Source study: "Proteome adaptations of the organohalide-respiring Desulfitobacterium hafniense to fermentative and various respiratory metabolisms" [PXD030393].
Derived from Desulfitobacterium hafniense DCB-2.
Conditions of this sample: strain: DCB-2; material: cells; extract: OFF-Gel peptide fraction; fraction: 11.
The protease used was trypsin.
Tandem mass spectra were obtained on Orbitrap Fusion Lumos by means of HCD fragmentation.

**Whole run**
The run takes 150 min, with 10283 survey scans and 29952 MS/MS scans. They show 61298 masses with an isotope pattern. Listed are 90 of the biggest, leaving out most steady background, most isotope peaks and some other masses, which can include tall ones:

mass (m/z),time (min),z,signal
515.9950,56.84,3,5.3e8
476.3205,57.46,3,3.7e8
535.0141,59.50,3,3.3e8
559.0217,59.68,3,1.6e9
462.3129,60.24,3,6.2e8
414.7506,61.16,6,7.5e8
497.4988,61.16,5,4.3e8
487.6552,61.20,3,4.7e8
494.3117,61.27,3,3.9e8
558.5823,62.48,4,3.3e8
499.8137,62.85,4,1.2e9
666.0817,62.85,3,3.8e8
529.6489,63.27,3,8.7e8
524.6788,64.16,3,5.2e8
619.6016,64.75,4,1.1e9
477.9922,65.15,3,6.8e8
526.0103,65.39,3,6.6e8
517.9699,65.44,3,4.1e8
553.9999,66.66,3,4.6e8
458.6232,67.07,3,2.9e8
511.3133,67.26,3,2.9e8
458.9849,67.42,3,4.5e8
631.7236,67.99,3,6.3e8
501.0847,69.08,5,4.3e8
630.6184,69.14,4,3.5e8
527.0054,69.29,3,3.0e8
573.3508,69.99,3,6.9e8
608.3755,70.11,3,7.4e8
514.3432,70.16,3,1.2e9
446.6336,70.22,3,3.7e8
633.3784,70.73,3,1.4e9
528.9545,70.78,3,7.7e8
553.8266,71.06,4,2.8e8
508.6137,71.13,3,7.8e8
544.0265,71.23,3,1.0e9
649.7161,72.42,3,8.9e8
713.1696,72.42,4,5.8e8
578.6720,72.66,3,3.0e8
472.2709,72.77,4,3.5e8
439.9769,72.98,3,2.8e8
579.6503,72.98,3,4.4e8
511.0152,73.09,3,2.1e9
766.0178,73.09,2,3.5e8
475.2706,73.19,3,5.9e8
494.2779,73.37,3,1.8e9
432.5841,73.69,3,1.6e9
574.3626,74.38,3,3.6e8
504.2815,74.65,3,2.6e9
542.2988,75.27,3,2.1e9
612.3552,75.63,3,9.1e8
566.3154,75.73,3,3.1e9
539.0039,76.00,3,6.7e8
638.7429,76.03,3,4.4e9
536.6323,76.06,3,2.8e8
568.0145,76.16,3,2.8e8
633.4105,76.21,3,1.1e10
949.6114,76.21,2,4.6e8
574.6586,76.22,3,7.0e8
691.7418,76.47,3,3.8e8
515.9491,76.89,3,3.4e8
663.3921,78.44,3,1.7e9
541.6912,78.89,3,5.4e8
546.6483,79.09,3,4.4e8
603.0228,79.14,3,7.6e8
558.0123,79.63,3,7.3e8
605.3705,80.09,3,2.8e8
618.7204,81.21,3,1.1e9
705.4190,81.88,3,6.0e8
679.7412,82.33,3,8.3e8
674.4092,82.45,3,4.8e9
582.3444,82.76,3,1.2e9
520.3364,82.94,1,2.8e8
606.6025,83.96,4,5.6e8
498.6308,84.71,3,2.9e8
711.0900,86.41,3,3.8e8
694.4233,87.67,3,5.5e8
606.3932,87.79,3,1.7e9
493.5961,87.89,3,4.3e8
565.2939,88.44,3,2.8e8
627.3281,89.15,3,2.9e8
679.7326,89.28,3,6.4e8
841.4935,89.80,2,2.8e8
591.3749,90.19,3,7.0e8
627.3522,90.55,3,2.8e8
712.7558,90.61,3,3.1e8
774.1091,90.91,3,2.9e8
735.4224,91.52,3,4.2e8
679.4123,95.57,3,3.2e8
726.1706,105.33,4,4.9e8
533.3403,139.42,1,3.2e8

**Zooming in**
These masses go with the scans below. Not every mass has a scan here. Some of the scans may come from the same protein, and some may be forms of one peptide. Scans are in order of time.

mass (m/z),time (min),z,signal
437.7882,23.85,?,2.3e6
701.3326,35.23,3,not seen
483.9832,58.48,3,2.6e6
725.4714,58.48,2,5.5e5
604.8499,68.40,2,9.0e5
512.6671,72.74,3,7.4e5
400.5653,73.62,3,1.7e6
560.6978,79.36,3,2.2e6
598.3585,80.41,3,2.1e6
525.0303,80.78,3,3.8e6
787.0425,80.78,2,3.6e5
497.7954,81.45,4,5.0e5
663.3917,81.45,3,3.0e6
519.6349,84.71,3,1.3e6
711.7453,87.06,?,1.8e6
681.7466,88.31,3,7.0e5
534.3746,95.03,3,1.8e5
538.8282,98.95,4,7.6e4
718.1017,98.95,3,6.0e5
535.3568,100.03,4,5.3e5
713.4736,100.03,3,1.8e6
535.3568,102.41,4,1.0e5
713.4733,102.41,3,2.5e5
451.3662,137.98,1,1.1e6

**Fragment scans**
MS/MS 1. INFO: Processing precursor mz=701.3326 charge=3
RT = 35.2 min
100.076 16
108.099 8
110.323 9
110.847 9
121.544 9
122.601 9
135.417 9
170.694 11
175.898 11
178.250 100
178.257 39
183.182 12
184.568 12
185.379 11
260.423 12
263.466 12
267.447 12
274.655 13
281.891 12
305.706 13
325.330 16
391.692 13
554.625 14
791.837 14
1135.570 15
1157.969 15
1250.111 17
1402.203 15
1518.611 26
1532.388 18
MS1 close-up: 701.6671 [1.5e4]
Peak annotations: none made
Peptide call: no reliable match

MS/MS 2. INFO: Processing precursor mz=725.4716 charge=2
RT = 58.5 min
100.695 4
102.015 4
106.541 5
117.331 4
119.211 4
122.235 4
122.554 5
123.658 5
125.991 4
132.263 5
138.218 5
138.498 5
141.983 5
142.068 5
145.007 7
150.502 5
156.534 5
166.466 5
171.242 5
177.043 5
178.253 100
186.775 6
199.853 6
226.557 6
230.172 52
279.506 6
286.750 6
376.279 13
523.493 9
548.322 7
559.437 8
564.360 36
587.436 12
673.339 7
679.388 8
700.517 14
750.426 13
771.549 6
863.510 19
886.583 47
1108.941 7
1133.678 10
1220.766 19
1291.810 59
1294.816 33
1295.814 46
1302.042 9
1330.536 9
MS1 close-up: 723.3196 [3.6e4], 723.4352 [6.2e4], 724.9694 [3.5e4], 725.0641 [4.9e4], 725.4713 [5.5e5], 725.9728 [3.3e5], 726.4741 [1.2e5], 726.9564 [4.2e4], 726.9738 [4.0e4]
Peak annotations: 376.279 is y_1, 564.360 is y_3, 679.388 is y_4, 750.426 is y_5, 863.510 is y_6, 587.436 is b_1, 700.517 is b_2, 771.549 is b_3, 886.583 is b_4, 559.437 is a_1, 230.172 is intact tag
Peptide call: [+229.1629]-K[+229.1629]LADSTK[+229.1629]
Confidence in the match: 95%
Runners-up: none
Protein: Methyl-accepting chemotaxis sensory transducer (Dhaf_2177, B8FSK0)

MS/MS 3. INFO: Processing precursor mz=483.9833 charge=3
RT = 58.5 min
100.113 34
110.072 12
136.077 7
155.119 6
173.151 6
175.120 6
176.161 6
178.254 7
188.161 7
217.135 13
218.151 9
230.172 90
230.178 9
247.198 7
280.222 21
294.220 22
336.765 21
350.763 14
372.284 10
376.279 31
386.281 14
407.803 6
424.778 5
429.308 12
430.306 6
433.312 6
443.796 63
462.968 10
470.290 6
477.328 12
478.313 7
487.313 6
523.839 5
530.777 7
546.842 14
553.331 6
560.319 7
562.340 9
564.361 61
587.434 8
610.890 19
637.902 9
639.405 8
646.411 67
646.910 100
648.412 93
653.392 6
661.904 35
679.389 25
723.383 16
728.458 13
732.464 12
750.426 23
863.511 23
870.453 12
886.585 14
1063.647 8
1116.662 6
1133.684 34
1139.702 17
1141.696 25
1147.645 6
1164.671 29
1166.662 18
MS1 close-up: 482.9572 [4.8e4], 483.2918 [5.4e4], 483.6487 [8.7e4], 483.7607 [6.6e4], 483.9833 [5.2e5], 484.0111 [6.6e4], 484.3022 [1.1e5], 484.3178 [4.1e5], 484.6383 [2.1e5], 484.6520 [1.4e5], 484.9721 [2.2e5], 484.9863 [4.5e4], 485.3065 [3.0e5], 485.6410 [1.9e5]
The same neutral mass as scan 2, at another charge and at about the same time. The peaks in common include scan 2's b_1, b_4, y_1, y_3, y_4, y_5 and y_6.
Peak annotations: 376.279 is y_1, 477.328 is y_2, 564.361 is y_3, 679.389 is y_4, 750.426 is y_5, 863.511 is y_6, 587.434 is b_1, 294.220 is b_1^2, 350.763 is b_2^2, 386.281 is b_3^2, 886.585 is b_4, 443.796 is b_4^2, 487.313 is b_5^2, 478.313 is precursor-NH3^3, 230.172 is intact tag
Peptide call: [+229.1629]-K[+229.1629]LADSTK[+229.1629]
Confidence in the match: 99%
Runners-up: none
Protein: Methyl-accepting chemotaxis sensory transducer (Dhaf_2177, B8FSK0)

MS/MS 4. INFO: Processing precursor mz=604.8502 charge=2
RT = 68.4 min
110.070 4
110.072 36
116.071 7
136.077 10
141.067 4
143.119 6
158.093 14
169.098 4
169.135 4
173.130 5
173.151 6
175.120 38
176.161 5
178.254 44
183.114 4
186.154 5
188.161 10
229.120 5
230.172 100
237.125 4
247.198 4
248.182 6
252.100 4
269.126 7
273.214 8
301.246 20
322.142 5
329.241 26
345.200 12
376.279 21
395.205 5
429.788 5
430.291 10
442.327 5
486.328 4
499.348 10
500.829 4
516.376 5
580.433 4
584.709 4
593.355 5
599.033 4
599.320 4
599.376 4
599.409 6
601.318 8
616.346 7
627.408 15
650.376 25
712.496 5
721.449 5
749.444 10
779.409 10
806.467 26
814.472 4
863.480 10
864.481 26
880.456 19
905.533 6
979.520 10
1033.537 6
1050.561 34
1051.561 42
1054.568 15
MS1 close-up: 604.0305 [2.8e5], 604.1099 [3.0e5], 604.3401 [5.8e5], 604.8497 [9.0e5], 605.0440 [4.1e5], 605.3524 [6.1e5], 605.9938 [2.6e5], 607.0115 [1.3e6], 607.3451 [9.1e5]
Peak annotations: 175.120 is y_1, 616.346 is y_6, 779.409 is y_7, 880.456 is y_8, 329.241 is b_1, 430.291 is b_2, 593.355 is b_3, 650.376 is b_4, 749.444 is b_5, 806.467 is b_6, 905.533 is b_7, 158.093 is y_1-NH3, 599.320 is y_6-NH3, 301.246 is a_1, 721.449 is a_5, 322.142 is int(TYG), 136.077 is immonium Y, 230.172 is intact tag
Peptide call: [+229.1629]-VTYGVGVER
Confidence in the match: 99%
Runners-up: none
Protein: Large ribosomal subunit protein bL19 (rplS, B8FRL1)

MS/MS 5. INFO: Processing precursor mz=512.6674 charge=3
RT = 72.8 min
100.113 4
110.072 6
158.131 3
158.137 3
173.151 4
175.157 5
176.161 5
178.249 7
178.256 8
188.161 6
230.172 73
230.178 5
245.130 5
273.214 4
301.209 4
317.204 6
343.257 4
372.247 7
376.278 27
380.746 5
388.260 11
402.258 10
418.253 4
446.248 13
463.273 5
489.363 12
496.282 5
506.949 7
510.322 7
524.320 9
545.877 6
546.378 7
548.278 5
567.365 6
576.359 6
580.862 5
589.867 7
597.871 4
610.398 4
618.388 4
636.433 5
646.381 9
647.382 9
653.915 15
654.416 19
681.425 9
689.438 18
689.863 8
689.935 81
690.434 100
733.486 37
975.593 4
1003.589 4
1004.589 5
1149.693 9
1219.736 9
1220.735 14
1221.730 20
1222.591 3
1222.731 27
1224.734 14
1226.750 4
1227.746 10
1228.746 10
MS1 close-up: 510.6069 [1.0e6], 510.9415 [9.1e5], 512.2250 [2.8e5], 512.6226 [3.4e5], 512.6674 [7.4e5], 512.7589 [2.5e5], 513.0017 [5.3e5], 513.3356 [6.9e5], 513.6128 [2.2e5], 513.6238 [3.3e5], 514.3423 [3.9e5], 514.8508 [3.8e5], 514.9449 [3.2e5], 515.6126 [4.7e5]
Peak annotations: 376.278 is y_1, 489.363 is y_2, 636.433 is y_3, 733.486 is y_4, 545.877 is y_5^2, 610.398 is y_6^2, 317.204 is b_1, 446.248 is b_2, 402.258 is b_3^2, 524.320 is b_5^2, 580.862 is b_6^2, 418.253 is a_2, 230.172 is intact tag, 546.378 is y_5^2 M+1
Peptide call: [+229.1629]-SEK[+229.1629]PFIK[+229.1629]
Confidence in the match: 95%
Runners-up: none
Protein: HTH-type transcriptional regulatory protein TyrR (Dhaf_4639, B8FXN8)

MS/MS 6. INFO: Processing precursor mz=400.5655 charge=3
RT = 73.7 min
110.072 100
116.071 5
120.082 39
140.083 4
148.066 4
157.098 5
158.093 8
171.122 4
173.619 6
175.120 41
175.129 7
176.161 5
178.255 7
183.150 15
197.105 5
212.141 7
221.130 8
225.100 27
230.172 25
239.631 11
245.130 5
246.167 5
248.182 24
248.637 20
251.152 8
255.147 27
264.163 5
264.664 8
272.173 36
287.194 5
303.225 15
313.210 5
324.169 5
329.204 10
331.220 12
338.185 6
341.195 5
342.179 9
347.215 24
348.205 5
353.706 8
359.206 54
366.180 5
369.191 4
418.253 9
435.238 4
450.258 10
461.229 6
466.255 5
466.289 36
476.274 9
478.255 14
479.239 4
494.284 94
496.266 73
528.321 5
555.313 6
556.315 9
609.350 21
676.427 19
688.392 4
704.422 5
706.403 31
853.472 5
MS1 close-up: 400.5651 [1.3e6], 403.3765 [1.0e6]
Peak annotations: none made
Peptide call: no reliable match

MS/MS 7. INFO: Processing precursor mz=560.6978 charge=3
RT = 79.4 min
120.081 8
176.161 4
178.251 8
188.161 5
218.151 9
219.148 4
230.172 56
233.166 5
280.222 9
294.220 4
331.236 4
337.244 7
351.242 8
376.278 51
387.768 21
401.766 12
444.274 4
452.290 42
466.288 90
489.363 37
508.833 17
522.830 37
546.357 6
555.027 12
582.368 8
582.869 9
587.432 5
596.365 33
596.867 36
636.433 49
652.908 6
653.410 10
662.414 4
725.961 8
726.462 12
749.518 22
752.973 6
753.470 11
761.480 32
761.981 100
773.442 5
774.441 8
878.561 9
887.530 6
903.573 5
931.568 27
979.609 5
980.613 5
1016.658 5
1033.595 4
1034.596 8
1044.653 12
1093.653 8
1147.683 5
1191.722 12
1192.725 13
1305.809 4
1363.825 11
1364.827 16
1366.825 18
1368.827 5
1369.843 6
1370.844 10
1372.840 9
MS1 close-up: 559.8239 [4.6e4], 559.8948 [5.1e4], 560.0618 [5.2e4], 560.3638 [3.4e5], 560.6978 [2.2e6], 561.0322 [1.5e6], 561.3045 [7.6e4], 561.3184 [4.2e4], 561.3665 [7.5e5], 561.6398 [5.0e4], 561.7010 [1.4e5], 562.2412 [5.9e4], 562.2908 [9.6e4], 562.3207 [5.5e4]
Peak annotations: 376.278 is y_1, 489.363 is y_2, 636.433 is y_3, 749.518 is y_4, 878.561 is y_5, 979.609 is y_6, 1093.653 is y_7, 587.432 is b_1, 294.220 is b_1^2, 351.242 is b_2^2, 401.766 is b_3^2, 931.568 is b_4, 466.288 is b_4^2, 1044.653 is b_5, 522.830 is b_5^2, 1191.722 is b_6, 596.365 is b_6^2, 652.908 is b_7^2, 903.573 is a_4, 1016.658 is a_5, 555.027 is precursor-NH3^3, 120.081 is immonium F, 230.172 is intact tag, 596.867 is b_6^2 M+1, 980.613 is y_6 M+1, 1192.725 is b_6 M+1
Peptide call: [+229.1629]-K[+229.1629]NTEIFIK[+229.1629]
Confidence in the match: 99%
Runners-up: none
Protein: Radical SAM domain protein (Dhaf_4175, B8FTU1)

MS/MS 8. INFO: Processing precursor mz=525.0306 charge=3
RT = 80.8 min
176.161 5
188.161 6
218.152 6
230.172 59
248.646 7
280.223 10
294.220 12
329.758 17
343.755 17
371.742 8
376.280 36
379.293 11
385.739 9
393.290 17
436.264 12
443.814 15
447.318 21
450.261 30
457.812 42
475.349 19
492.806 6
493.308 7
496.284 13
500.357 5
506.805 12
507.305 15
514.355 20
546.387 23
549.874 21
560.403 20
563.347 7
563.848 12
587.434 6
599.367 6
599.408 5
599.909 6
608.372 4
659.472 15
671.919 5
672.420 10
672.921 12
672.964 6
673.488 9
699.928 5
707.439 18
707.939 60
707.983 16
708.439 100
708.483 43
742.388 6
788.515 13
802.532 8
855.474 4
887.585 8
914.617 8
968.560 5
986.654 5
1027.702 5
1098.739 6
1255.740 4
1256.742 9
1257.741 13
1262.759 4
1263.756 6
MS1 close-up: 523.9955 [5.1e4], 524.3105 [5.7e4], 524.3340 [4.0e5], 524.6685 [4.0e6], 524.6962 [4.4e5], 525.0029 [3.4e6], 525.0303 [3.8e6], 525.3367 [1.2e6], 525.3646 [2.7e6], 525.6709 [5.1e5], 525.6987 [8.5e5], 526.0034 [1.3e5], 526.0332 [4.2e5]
Peak annotations: 376.280 is y_1, 475.349 is y_2, 546.387 is y_3, 659.472 is y_4, 788.515 is y_5, 887.585 is y_6, 986.654 is y_7, 587.434 is b_1, 294.220 is b_1^2, 343.755 is b_2^2, 393.290 is b_3^2, 914.617 is b_4, 457.812 is b_4^2, 1027.702 is b_5, 514.355 is b_5^2, 1098.739 is b_6, 549.874 is b_6^2, 599.408 is b_7^2, 230.172 is intact tag, 599.909 is b_7^2 M+1
Peptide call: [+229.1629]-K[+229.1629]VVELAVK[+229.1629]
Confidence in the match: 99%
Runners-up: none
Protein: Aspartyl/glutamyl-tRNA(Asn/Gln) amidotransferase subunit B (gatB, B8FXM2)

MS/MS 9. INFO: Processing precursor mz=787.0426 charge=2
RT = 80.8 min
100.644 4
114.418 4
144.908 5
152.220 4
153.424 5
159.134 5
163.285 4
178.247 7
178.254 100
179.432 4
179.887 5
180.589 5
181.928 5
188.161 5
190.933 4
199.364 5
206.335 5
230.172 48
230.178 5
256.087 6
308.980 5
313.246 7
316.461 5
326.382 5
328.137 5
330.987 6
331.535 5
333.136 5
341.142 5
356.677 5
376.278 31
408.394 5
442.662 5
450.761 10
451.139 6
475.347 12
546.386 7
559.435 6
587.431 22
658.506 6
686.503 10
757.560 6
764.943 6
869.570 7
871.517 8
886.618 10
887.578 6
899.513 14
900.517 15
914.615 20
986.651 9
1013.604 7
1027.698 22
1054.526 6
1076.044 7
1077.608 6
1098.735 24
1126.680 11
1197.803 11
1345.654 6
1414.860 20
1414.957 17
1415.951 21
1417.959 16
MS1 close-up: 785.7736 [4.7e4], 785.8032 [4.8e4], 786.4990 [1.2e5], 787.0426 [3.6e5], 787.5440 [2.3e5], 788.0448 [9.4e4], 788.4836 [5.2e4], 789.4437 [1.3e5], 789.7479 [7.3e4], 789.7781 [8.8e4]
Same neutral mass as scan 8, at another charge and at about the same time. Shared peaks include scan 8's b_4, b_5, b_6, y_1, y_2, y_3, y_6 and y_7.
Peak annotations: 376.278 is y_1, 475.347 is y_2, 546.386 is y_3, 887.578 is y_6, 986.651 is y_7, 587.431 is b_1, 686.503 is b_2, 914.615 is b_4, 1027.698 is b_5, 1098.735 is b_6, 1197.803 is b_7, 869.570 is y_6-H2O, 559.435 is a_1, 658.506 is a_2, 886.618 is a_4, 230.172 is intact tag
Peptide call: [+229.1629]-K[+229.1629]VVELAVK[+229.1629]
Confidence in the match: 98%
Runners-up: none
Protein: Aspartyl/glutamyl-tRNA(Asn/Gln) amidotransferase subunit B (gatB, B8FXM2)

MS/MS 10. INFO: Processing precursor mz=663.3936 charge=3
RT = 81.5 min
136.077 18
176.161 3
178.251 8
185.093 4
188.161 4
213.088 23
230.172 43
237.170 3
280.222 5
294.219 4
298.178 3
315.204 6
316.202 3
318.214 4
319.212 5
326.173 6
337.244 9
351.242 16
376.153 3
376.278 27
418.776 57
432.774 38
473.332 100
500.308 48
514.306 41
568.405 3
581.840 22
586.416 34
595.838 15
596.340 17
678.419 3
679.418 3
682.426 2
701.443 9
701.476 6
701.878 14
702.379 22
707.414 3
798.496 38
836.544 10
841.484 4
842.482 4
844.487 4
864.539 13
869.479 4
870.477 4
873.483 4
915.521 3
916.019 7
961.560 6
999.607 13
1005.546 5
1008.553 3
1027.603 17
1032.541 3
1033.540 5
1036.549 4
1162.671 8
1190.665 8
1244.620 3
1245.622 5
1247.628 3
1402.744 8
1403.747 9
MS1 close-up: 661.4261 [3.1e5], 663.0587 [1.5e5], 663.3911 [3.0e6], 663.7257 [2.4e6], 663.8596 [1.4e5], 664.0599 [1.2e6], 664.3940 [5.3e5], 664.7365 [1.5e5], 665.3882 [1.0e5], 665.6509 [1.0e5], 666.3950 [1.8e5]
Peak annotations: 376.278 is y_1, 473.332 is y_2, 237.170 is y_2^2, 586.416 is y_3, 701.443 is y_4, 798.496 is y_5, 961.560 is y_6, 294.219 is b_1^2, 701.476 is b_2, 351.242 is b_2^2, 864.539 is b_3, 432.774 is b_3^2, 1027.603 is b_4, 514.306 is b_4^2, 1190.665 is b_5, 595.838 is b_5^2, 1402.744 is b_7, 701.878 is b_7^2, 568.405 is y_3-H2O, 836.544 is a_3, 999.607 is a_4, 1162.671 is a_5, 185.093 is int(PD-CO), 213.088 is int(PD), 326.173 is int(PDL), 376.153 is int(YPD), 136.077 is immonium Y, 230.172 is intact tag, 596.340 is b_5^2 M+1, 702.379 is b_7^2 M+1, 1403.747 is b_7 M+1
Peptide call: [+229.1629]-K[+229.1629]NYYYPDLPK[+229.1629]
Confidence in the match: 99%
Runners-up: none
Protein: Aspartyl/glutamyl-tRNA(Asn/Gln) amidotransferase subunit B (gatB, B8FXM2)

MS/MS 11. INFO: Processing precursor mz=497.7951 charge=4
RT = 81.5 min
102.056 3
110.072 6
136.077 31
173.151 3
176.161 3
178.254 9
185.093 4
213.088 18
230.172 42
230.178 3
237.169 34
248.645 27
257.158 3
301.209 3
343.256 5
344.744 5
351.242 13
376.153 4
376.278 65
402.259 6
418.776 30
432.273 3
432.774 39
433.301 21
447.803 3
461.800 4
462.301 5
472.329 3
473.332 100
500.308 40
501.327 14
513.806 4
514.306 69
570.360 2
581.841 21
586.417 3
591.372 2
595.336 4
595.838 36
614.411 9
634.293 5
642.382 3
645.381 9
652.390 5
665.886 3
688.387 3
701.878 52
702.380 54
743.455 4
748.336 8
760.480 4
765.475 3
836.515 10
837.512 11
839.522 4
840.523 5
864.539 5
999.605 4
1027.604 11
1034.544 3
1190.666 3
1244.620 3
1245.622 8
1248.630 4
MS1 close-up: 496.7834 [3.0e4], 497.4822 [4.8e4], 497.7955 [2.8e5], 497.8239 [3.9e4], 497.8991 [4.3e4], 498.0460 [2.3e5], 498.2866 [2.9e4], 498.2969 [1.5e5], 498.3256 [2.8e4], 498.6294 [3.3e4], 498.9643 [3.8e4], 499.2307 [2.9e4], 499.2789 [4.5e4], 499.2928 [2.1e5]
The same neutral mass as scan 10, in a different charge state and at about the same time. The peaks in common include scan 10's b_4^2, b_5, b_5^2, b_7^2, y_1, y_2, y_2^2 and y_3.
Peak annotations: 376.278 is y_1, 473.332 is y_2, 237.169 is y_2^2, 586.417 is y_3, 351.242 is b_2^2, 864.539 is b_3, 432.774 is b_3^2, 1027.604 is b_4, 514.306 is b_4^2, 1190.666 is b_5, 595.838 is b_5^2, 701.878 is b_7^2, 999.605 is a_4, 185.093 is int(PD-CO), 213.088 is int(PD), 376.153 is int(YPD), 136.077 is immonium Y, 230.172 is intact tag, 702.380 is b_7^2 M+1
Peptide call: [+229.1629]-K[+229.1629]NYYYPDLPK[+229.1629]
Confidence in the match: 99%
Runners-up: none
Protein: Aspartyl/glutamyl-tRNA(Asn/Gln) amidotransferase subunit B (gatB, B8FXM2)

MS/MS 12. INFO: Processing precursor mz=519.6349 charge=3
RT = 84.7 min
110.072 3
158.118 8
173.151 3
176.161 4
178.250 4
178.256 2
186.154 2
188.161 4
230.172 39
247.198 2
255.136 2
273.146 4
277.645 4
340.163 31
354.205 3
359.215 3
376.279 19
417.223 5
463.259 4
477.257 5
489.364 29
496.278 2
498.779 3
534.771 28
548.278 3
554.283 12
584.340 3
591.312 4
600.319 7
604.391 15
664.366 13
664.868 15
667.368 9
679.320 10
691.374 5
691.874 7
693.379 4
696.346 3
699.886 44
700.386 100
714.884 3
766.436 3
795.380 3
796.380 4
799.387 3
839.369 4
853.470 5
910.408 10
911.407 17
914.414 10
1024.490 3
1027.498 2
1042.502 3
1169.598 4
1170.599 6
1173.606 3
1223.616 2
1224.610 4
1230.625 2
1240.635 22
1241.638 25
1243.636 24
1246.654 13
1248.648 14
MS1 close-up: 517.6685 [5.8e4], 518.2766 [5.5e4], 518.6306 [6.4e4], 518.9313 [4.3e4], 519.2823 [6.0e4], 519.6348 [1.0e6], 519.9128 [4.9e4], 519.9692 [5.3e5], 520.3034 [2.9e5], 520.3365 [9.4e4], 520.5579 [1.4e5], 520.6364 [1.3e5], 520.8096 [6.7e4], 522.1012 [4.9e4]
Peak annotations: none made
Peptide call: none found

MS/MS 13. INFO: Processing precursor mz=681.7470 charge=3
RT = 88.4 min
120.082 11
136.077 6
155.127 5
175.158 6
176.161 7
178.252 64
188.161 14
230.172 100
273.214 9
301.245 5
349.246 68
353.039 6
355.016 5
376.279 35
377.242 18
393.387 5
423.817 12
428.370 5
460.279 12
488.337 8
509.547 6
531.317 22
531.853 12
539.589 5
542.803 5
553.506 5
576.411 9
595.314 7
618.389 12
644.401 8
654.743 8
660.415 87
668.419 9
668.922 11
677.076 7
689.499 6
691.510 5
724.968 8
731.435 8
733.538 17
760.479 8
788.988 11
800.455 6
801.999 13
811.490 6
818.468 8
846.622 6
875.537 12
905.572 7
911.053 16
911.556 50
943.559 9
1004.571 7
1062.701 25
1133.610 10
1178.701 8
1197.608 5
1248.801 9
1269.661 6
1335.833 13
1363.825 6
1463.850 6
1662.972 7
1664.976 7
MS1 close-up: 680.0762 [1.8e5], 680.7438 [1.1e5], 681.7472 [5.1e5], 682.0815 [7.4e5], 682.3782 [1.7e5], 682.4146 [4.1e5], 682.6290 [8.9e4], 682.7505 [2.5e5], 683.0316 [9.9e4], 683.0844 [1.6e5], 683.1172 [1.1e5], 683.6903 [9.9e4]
Peak annotations: 376.279 is y_1, 733.538 is y_2, 846.622 is y_3, 423.817 is y_3^2, 488.337 is y_4^2, 1062.701 is y_5, 531.853 is y_5^2, 1248.801 is y_7, 1335.833 is y_8, 668.419 is y_8^2, 724.968 is y_9^2, 760.479 is y_10^2, 377.242 is b_1, 595.314 is b_3, 1197.608 is b_9, 460.279 is b_2-CH4SO, 531.317 is b_3-CH4SO, 644.401 is b_4-CH4SO, 731.435 is b_5-CH4SO, 818.468 is b_6-CH4SO, 1004.571 is b_8-CH4SO, 1133.610 is b_9-CH4SO, 349.246 is a_1, 660.415 is precursor-CH4SO^3, 120.082 is immonium F, 230.172 is intact tag, 668.922 is y_8^2 M+1
Peptide call: [+229.1629]-FM[+15.9949]AISSVSEIK[+229.1629]K[+229.1629]
Confidence in the match: 99%
Runners-up: none
Protein: Sodium/proline symporter (Dhaf_1156, B8G100)

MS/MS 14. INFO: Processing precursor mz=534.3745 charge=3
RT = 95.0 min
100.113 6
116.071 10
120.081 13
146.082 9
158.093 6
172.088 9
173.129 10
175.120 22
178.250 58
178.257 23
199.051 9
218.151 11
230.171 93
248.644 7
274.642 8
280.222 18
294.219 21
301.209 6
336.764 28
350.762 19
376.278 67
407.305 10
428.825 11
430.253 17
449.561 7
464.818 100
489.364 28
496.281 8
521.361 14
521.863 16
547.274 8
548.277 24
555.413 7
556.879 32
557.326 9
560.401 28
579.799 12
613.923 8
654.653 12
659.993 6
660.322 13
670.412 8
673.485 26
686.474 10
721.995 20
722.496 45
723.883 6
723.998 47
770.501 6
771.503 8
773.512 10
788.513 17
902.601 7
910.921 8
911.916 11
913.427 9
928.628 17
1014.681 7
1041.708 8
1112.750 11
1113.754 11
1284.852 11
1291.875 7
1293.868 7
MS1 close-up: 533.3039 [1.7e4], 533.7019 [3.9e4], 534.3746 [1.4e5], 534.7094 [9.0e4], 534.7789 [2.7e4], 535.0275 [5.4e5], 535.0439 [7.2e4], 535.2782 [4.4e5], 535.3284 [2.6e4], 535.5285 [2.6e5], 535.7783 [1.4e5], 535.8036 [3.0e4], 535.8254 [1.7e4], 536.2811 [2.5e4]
Peak annotations: 376.278 is y_1, 489.364 is y_2, 560.401 is y_3, 673.485 is y_4, 788.513 is y_5, 1014.681 is y_7, 294.219 is b_1^2, 350.762 is b_2^2, 407.305 is b_3^2, 928.628 is b_4, 464.818 is b_4^2, 1041.708 is b_5, 521.361 is b_5^2, 1112.750 is b_6, 556.879 is b_6^2, 770.501 is y_5-H2O, 230.171 is intact tag, 521.863 is b_5^2 M+1, 1113.754 is b_6 M+1
Peptide call: [+229.1629]-K[+229.1629]IIDIALK[+229.1629]
Confidence in the match: 98%
Runners-up: none
Protein: Transcriptional regulator, AraC family (Dhaf_0011, B8FXX5)

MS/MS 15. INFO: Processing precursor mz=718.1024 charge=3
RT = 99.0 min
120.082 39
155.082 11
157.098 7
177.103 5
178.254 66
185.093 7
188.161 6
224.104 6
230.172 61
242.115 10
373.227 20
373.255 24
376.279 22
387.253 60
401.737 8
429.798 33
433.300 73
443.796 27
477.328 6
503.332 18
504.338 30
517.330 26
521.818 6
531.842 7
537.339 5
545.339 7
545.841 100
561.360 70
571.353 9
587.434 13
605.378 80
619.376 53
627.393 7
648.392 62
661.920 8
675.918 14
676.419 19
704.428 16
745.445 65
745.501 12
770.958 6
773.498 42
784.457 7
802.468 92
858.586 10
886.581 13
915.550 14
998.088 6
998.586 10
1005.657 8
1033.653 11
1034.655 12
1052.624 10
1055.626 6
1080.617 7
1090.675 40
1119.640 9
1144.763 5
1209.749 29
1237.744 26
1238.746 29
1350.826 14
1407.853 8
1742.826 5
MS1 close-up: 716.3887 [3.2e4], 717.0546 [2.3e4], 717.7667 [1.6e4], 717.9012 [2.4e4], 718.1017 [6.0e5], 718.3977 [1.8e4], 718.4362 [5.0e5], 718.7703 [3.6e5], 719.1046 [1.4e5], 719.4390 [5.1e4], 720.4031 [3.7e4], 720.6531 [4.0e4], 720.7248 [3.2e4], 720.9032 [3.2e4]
Peak annotations: 376.279 is y_1, 433.300 is y_2, 504.338 is y_3, 561.360 is y_4, 648.392 is y_5, 745.445 is y_6, 373.227 is y_6^2, 802.468 is y_7, 401.737 is y_7^2, 915.550 is y_8, 1119.640 is y_10, 587.434 is b_1, 773.498 is b_3, 387.253 is b_3^2, 886.581 is b_4, 443.796 is b_4^2, 1033.653 is b_5, 517.330 is b_5^2, 1090.675 is b_6, 545.841 is b_6^2, 1237.744 is b_7, 619.376 is b_7^2, 1350.826 is b_8, 675.918 is b_8^2, 1407.853 is b_9, 704.428 is b_9^2, 784.457 is y_7-H2O, 745.501 is a_3, 858.586 is a_4, 1005.657 is a_5, 1209.749 is a_7, 155.082 is int(GP), 157.098 is int(PS-CO), 185.093 is int(PS), 224.104 is int(GPS-H2O), 242.115 is int(GPS), 120.082 is immonium F, 230.172 is intact tag, 676.419 is b_8^2 M+1, 1034.655 is b_5 M+1, 1238.746 is b_7 M+1
Peptide call: [+229.1629]-K[+229.1629]GEIFGFLGPSGAGK[+229.1629]
Confidence in the match: 99%
Runners-up: none
Protein: ABC transporter related (Dhaf_2001, B8FRC3)

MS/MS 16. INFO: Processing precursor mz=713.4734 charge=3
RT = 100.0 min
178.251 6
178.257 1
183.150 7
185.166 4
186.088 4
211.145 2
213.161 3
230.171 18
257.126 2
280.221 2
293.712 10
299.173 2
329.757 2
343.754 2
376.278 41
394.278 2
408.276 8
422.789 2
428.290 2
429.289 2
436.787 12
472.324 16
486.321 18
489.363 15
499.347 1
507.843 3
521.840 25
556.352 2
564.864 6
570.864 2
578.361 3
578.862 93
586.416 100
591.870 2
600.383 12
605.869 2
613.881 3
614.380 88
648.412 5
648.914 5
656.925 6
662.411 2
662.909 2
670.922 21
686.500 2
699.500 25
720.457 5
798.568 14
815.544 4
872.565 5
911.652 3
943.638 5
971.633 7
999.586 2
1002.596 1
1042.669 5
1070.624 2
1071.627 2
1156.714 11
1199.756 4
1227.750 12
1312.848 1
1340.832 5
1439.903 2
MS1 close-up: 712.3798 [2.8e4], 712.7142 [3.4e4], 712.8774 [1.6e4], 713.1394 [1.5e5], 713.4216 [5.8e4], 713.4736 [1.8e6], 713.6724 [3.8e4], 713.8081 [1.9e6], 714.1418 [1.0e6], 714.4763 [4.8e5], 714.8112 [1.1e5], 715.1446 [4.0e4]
Peak annotations: 376.278 is y_1, 489.363 is y_2, 586.416 is y_3, 293.712 is y_3^2, 699.500 is y_4, 798.568 is y_5, 911.652 is y_6, 686.500 is b_2, 343.754 is b_2^2, 815.544 is b_3, 408.276 is b_3^2, 872.565 is b_4, 436.787 is b_4^2, 971.633 is b_5, 486.321 is b_5^2, 1042.669 is b_6, 521.840 is b_6^2, 1156.714 is b_7, 578.862 is b_7^2, 1227.750 is b_8, 614.380 is b_8^2, 1340.832 is b_9, 670.922 is b_9^2, 1439.903 is b_10, 720.457 is b_10^2, 605.869 is b_8-NH3^2, 662.411 is b_9-NH3^2, 943.638 is a_5, 1199.756 is a_8, 1312.848 is a_9, 183.150 is int(LP-CO), 185.166 is int(IV-CO), 186.088 is int(AN), 211.145 is int(LP), 213.161 is int(IV), 257.126 is int(ANA), 299.173 is int(NAI), 230.171 is intact tag, 662.909 is b_9-NH3^2 M+1
Peptide call: [+229.1629]-K[+229.1629]VEGVANAIVLPIK[+229.1629]
Confidence in the match: 99%
Runners-up: none
Protein: D-alanine--D-alanyl carrier protein ligase (dltA, B8FZF0)

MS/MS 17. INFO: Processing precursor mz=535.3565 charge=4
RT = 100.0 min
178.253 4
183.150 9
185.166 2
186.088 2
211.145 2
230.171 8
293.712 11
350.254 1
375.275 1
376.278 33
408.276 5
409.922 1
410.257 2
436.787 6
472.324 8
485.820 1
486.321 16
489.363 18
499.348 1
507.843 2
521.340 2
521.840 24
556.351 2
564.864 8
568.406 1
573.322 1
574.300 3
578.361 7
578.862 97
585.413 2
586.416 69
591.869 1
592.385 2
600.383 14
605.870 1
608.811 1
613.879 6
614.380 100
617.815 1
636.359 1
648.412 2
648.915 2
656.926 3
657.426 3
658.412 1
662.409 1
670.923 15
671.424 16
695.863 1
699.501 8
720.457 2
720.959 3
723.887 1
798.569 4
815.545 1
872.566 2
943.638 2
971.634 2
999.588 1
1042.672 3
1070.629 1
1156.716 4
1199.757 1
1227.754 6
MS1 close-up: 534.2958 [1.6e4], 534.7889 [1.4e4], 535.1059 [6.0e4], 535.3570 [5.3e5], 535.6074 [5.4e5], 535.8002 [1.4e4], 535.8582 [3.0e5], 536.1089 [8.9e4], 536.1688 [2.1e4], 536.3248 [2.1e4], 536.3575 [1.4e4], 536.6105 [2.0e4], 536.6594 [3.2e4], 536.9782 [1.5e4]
Same neutral mass as scan 16, at another charge and at about the same time. The peaks in common include that scan's b_9^2, b_10^2, y_1, y_2, y_3, y_3^2, y_4 and y_5.
Peak annotations: 376.278 is y_1, 489.363 is y_2, 586.416 is y_3, 293.712 is y_3^2, 699.501 is y_4, 350.254 is y_4^2, 798.569 is y_5, 815.545 is b_3, 408.276 is b_3^2, 872.566 is b_4, 436.787 is b_4^2, 971.634 is b_5, 486.321 is b_5^2, 1042.672 is b_6, 521.840 is b_6^2, 1156.716 is b_7, 578.862 is b_7^2, 1227.754 is b_8, 614.380 is b_8^2, 670.923 is b_9^2, 720.457 is b_10^2, 568.406 is y_3-H2O, 605.870 is b_8-NH3^2, 662.409 is b_9-NH3^2, 943.638 is a_5, 1199.757 is a_8, 183.150 is int(LP-CO), 186.088 is int(AN), 211.145 is int(LP), 230.171 is intact tag, 671.424 is b_9^2 M+1, 720.959 is b_10^2 M+1
Peptide call: [+229.1629]-K[+229.1629]VEGVANAIVLPIK[+229.1629]
Confidence in the match: 99%
Runners-up: none
Protein: D-alanine--D-alanyl carrier protein ligase (dltA, B8FZF0)

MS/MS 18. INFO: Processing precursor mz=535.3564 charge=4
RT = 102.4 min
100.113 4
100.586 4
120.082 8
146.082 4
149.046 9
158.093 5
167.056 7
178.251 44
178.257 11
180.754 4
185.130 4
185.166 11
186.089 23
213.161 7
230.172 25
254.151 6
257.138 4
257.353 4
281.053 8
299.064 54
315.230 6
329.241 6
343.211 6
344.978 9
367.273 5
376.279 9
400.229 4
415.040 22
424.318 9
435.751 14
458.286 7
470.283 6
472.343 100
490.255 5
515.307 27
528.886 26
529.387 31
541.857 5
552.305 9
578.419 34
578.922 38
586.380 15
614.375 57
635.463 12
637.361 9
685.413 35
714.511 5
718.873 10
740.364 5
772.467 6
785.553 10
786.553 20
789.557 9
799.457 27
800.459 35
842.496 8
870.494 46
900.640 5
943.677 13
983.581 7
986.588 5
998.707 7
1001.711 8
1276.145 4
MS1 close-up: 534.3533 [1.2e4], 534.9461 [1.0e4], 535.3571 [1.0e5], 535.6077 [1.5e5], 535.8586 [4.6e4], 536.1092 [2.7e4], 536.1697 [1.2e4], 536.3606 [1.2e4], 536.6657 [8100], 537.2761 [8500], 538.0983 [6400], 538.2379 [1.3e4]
Peak annotations: 376.279 is y_1, 367.273 is y_2^2, 943.677 is y_4, 472.343 is y_4^2, 315.230 is y_4^3, 528.886 is y_5^2, 578.419 is y_6^2, 329.241 is b_1, 458.286 is b_2, 515.307 is b_3, 614.375 is b_4, 685.413 is b_5, 799.457 is b_6, 870.494 is b_7, 983.581 is b_8, 586.380 is a_4, 842.496 is a_7, 158.093 is int(AN-CO), 185.130 is int(AI), 185.166 is int(IV-CO), 186.089 is int(AN), 213.161 is int(IV), 230.172 is intact tag, 529.387 is y_5^2 M+1, 578.922 is y_6^2 M+1
Peptide call: [+229.1629]-VEGVANAIVLPIK[+229.1629]K[+229.1629]
Confidence in the match: 99%
Runners-up: none
Protein: D-alanine--D-alanyl carrier protein ligase (dltA, B8FZF0)

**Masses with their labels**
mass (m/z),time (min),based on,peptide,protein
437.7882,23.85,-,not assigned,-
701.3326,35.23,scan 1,not assigned,-
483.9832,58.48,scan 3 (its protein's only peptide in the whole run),[+229.1629]-K[+229.1629]LADSTK[+229.1629],Methyl-accepting chemotaxis sensory transducer (B8FSK0) (rests on one peptide)
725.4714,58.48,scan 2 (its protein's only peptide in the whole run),[+229.1629]-K[+229.1629]LADSTK[+229.1629],Methyl-accepting chemotaxis sensory transducer (B8FSK0) (rests on one peptide)
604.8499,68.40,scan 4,[+229.1629]-VTYGVGVER,rplS
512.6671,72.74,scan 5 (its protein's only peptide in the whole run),[+229.1629]-SEK[+229.1629]PFIK[+229.1629],HTH-type transcriptional regulatory protein TyrR (B8FXN8) (rests on one peptide)
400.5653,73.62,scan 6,not assigned,-
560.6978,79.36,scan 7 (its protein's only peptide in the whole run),[+229.1629]-K[+229.1629]NTEIFIK[+229.1629],Radical SAM domain protein (B8FTU1) (rests on one peptide)
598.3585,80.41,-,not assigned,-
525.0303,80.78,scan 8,[+229.1629]-K[+229.1629]VVELAVK[+229.1629],gatB
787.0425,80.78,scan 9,[+229.1629]-K[+229.1629]VVELAVK[+229.1629],gatB
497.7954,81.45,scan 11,[+229.1629]-K[+229.1629]NYYYPDLPK[+229.1629],gatB
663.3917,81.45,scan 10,[+229.1629]-K[+229.1629]NYYYPDLPK[+229.1629],gatB
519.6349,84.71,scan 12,not assigned,-
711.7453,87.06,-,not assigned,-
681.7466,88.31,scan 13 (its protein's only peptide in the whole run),[+229.1629]-FM[+15.9949]AISSVSEIK[+229.1629]K[+229.1629],Sodium/proline symporter (B8G100) (rests on one peptide)
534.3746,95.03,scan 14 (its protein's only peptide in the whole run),[+229.1629]-K[+229.1629]IIDIALK[+229.1629],"Transcriptional regulator, AraC family (B8FXX5) (rests on one peptide)"
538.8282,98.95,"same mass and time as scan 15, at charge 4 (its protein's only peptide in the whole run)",[+229.1629]-K[+229.1629]GEIFGFLGPSGAGK[+229.1629],ABC transporter related (B8FRC3) (rests on one peptide)
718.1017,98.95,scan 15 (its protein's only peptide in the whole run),[+229.1629]-K[+229.1629]GEIFGFLGPSGAGK[+229.1629],ABC transporter related (B8FRC3) (rests on one peptide)
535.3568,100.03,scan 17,[+229.1629]-K[+229.1629]VEGVANAIVLPIK[+229.1629],dltA
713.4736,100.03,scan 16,[+229.1629]-K[+229.1629]VEGVANAIVLPIK[+229.1629],dltA
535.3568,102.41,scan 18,[+229.1629]-VEGVANAIVLPIK[+229.1629]K[+229.1629],dltA
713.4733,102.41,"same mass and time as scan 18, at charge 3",[+229.1629]-VEGVANAIVLPIK[+229.1629]K[+229.1629],dltA
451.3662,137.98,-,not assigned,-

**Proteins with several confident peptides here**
- Scans 8, 9, 10 and 11: 2 peptides of Aspartyl/glutamyl-tRNA(Asn/Gln) amidotransferase subunit B (gatB, B8FXM2). These scans cover residues 55-62 and 80-89 of its 481 residues.
- Scans 16, 17 and 18: 2 peptides of D-alanine--D-alanyl carrier protein ligase (dltA, B8FZF0). These scans cover residues 423-437 of its 506 residues.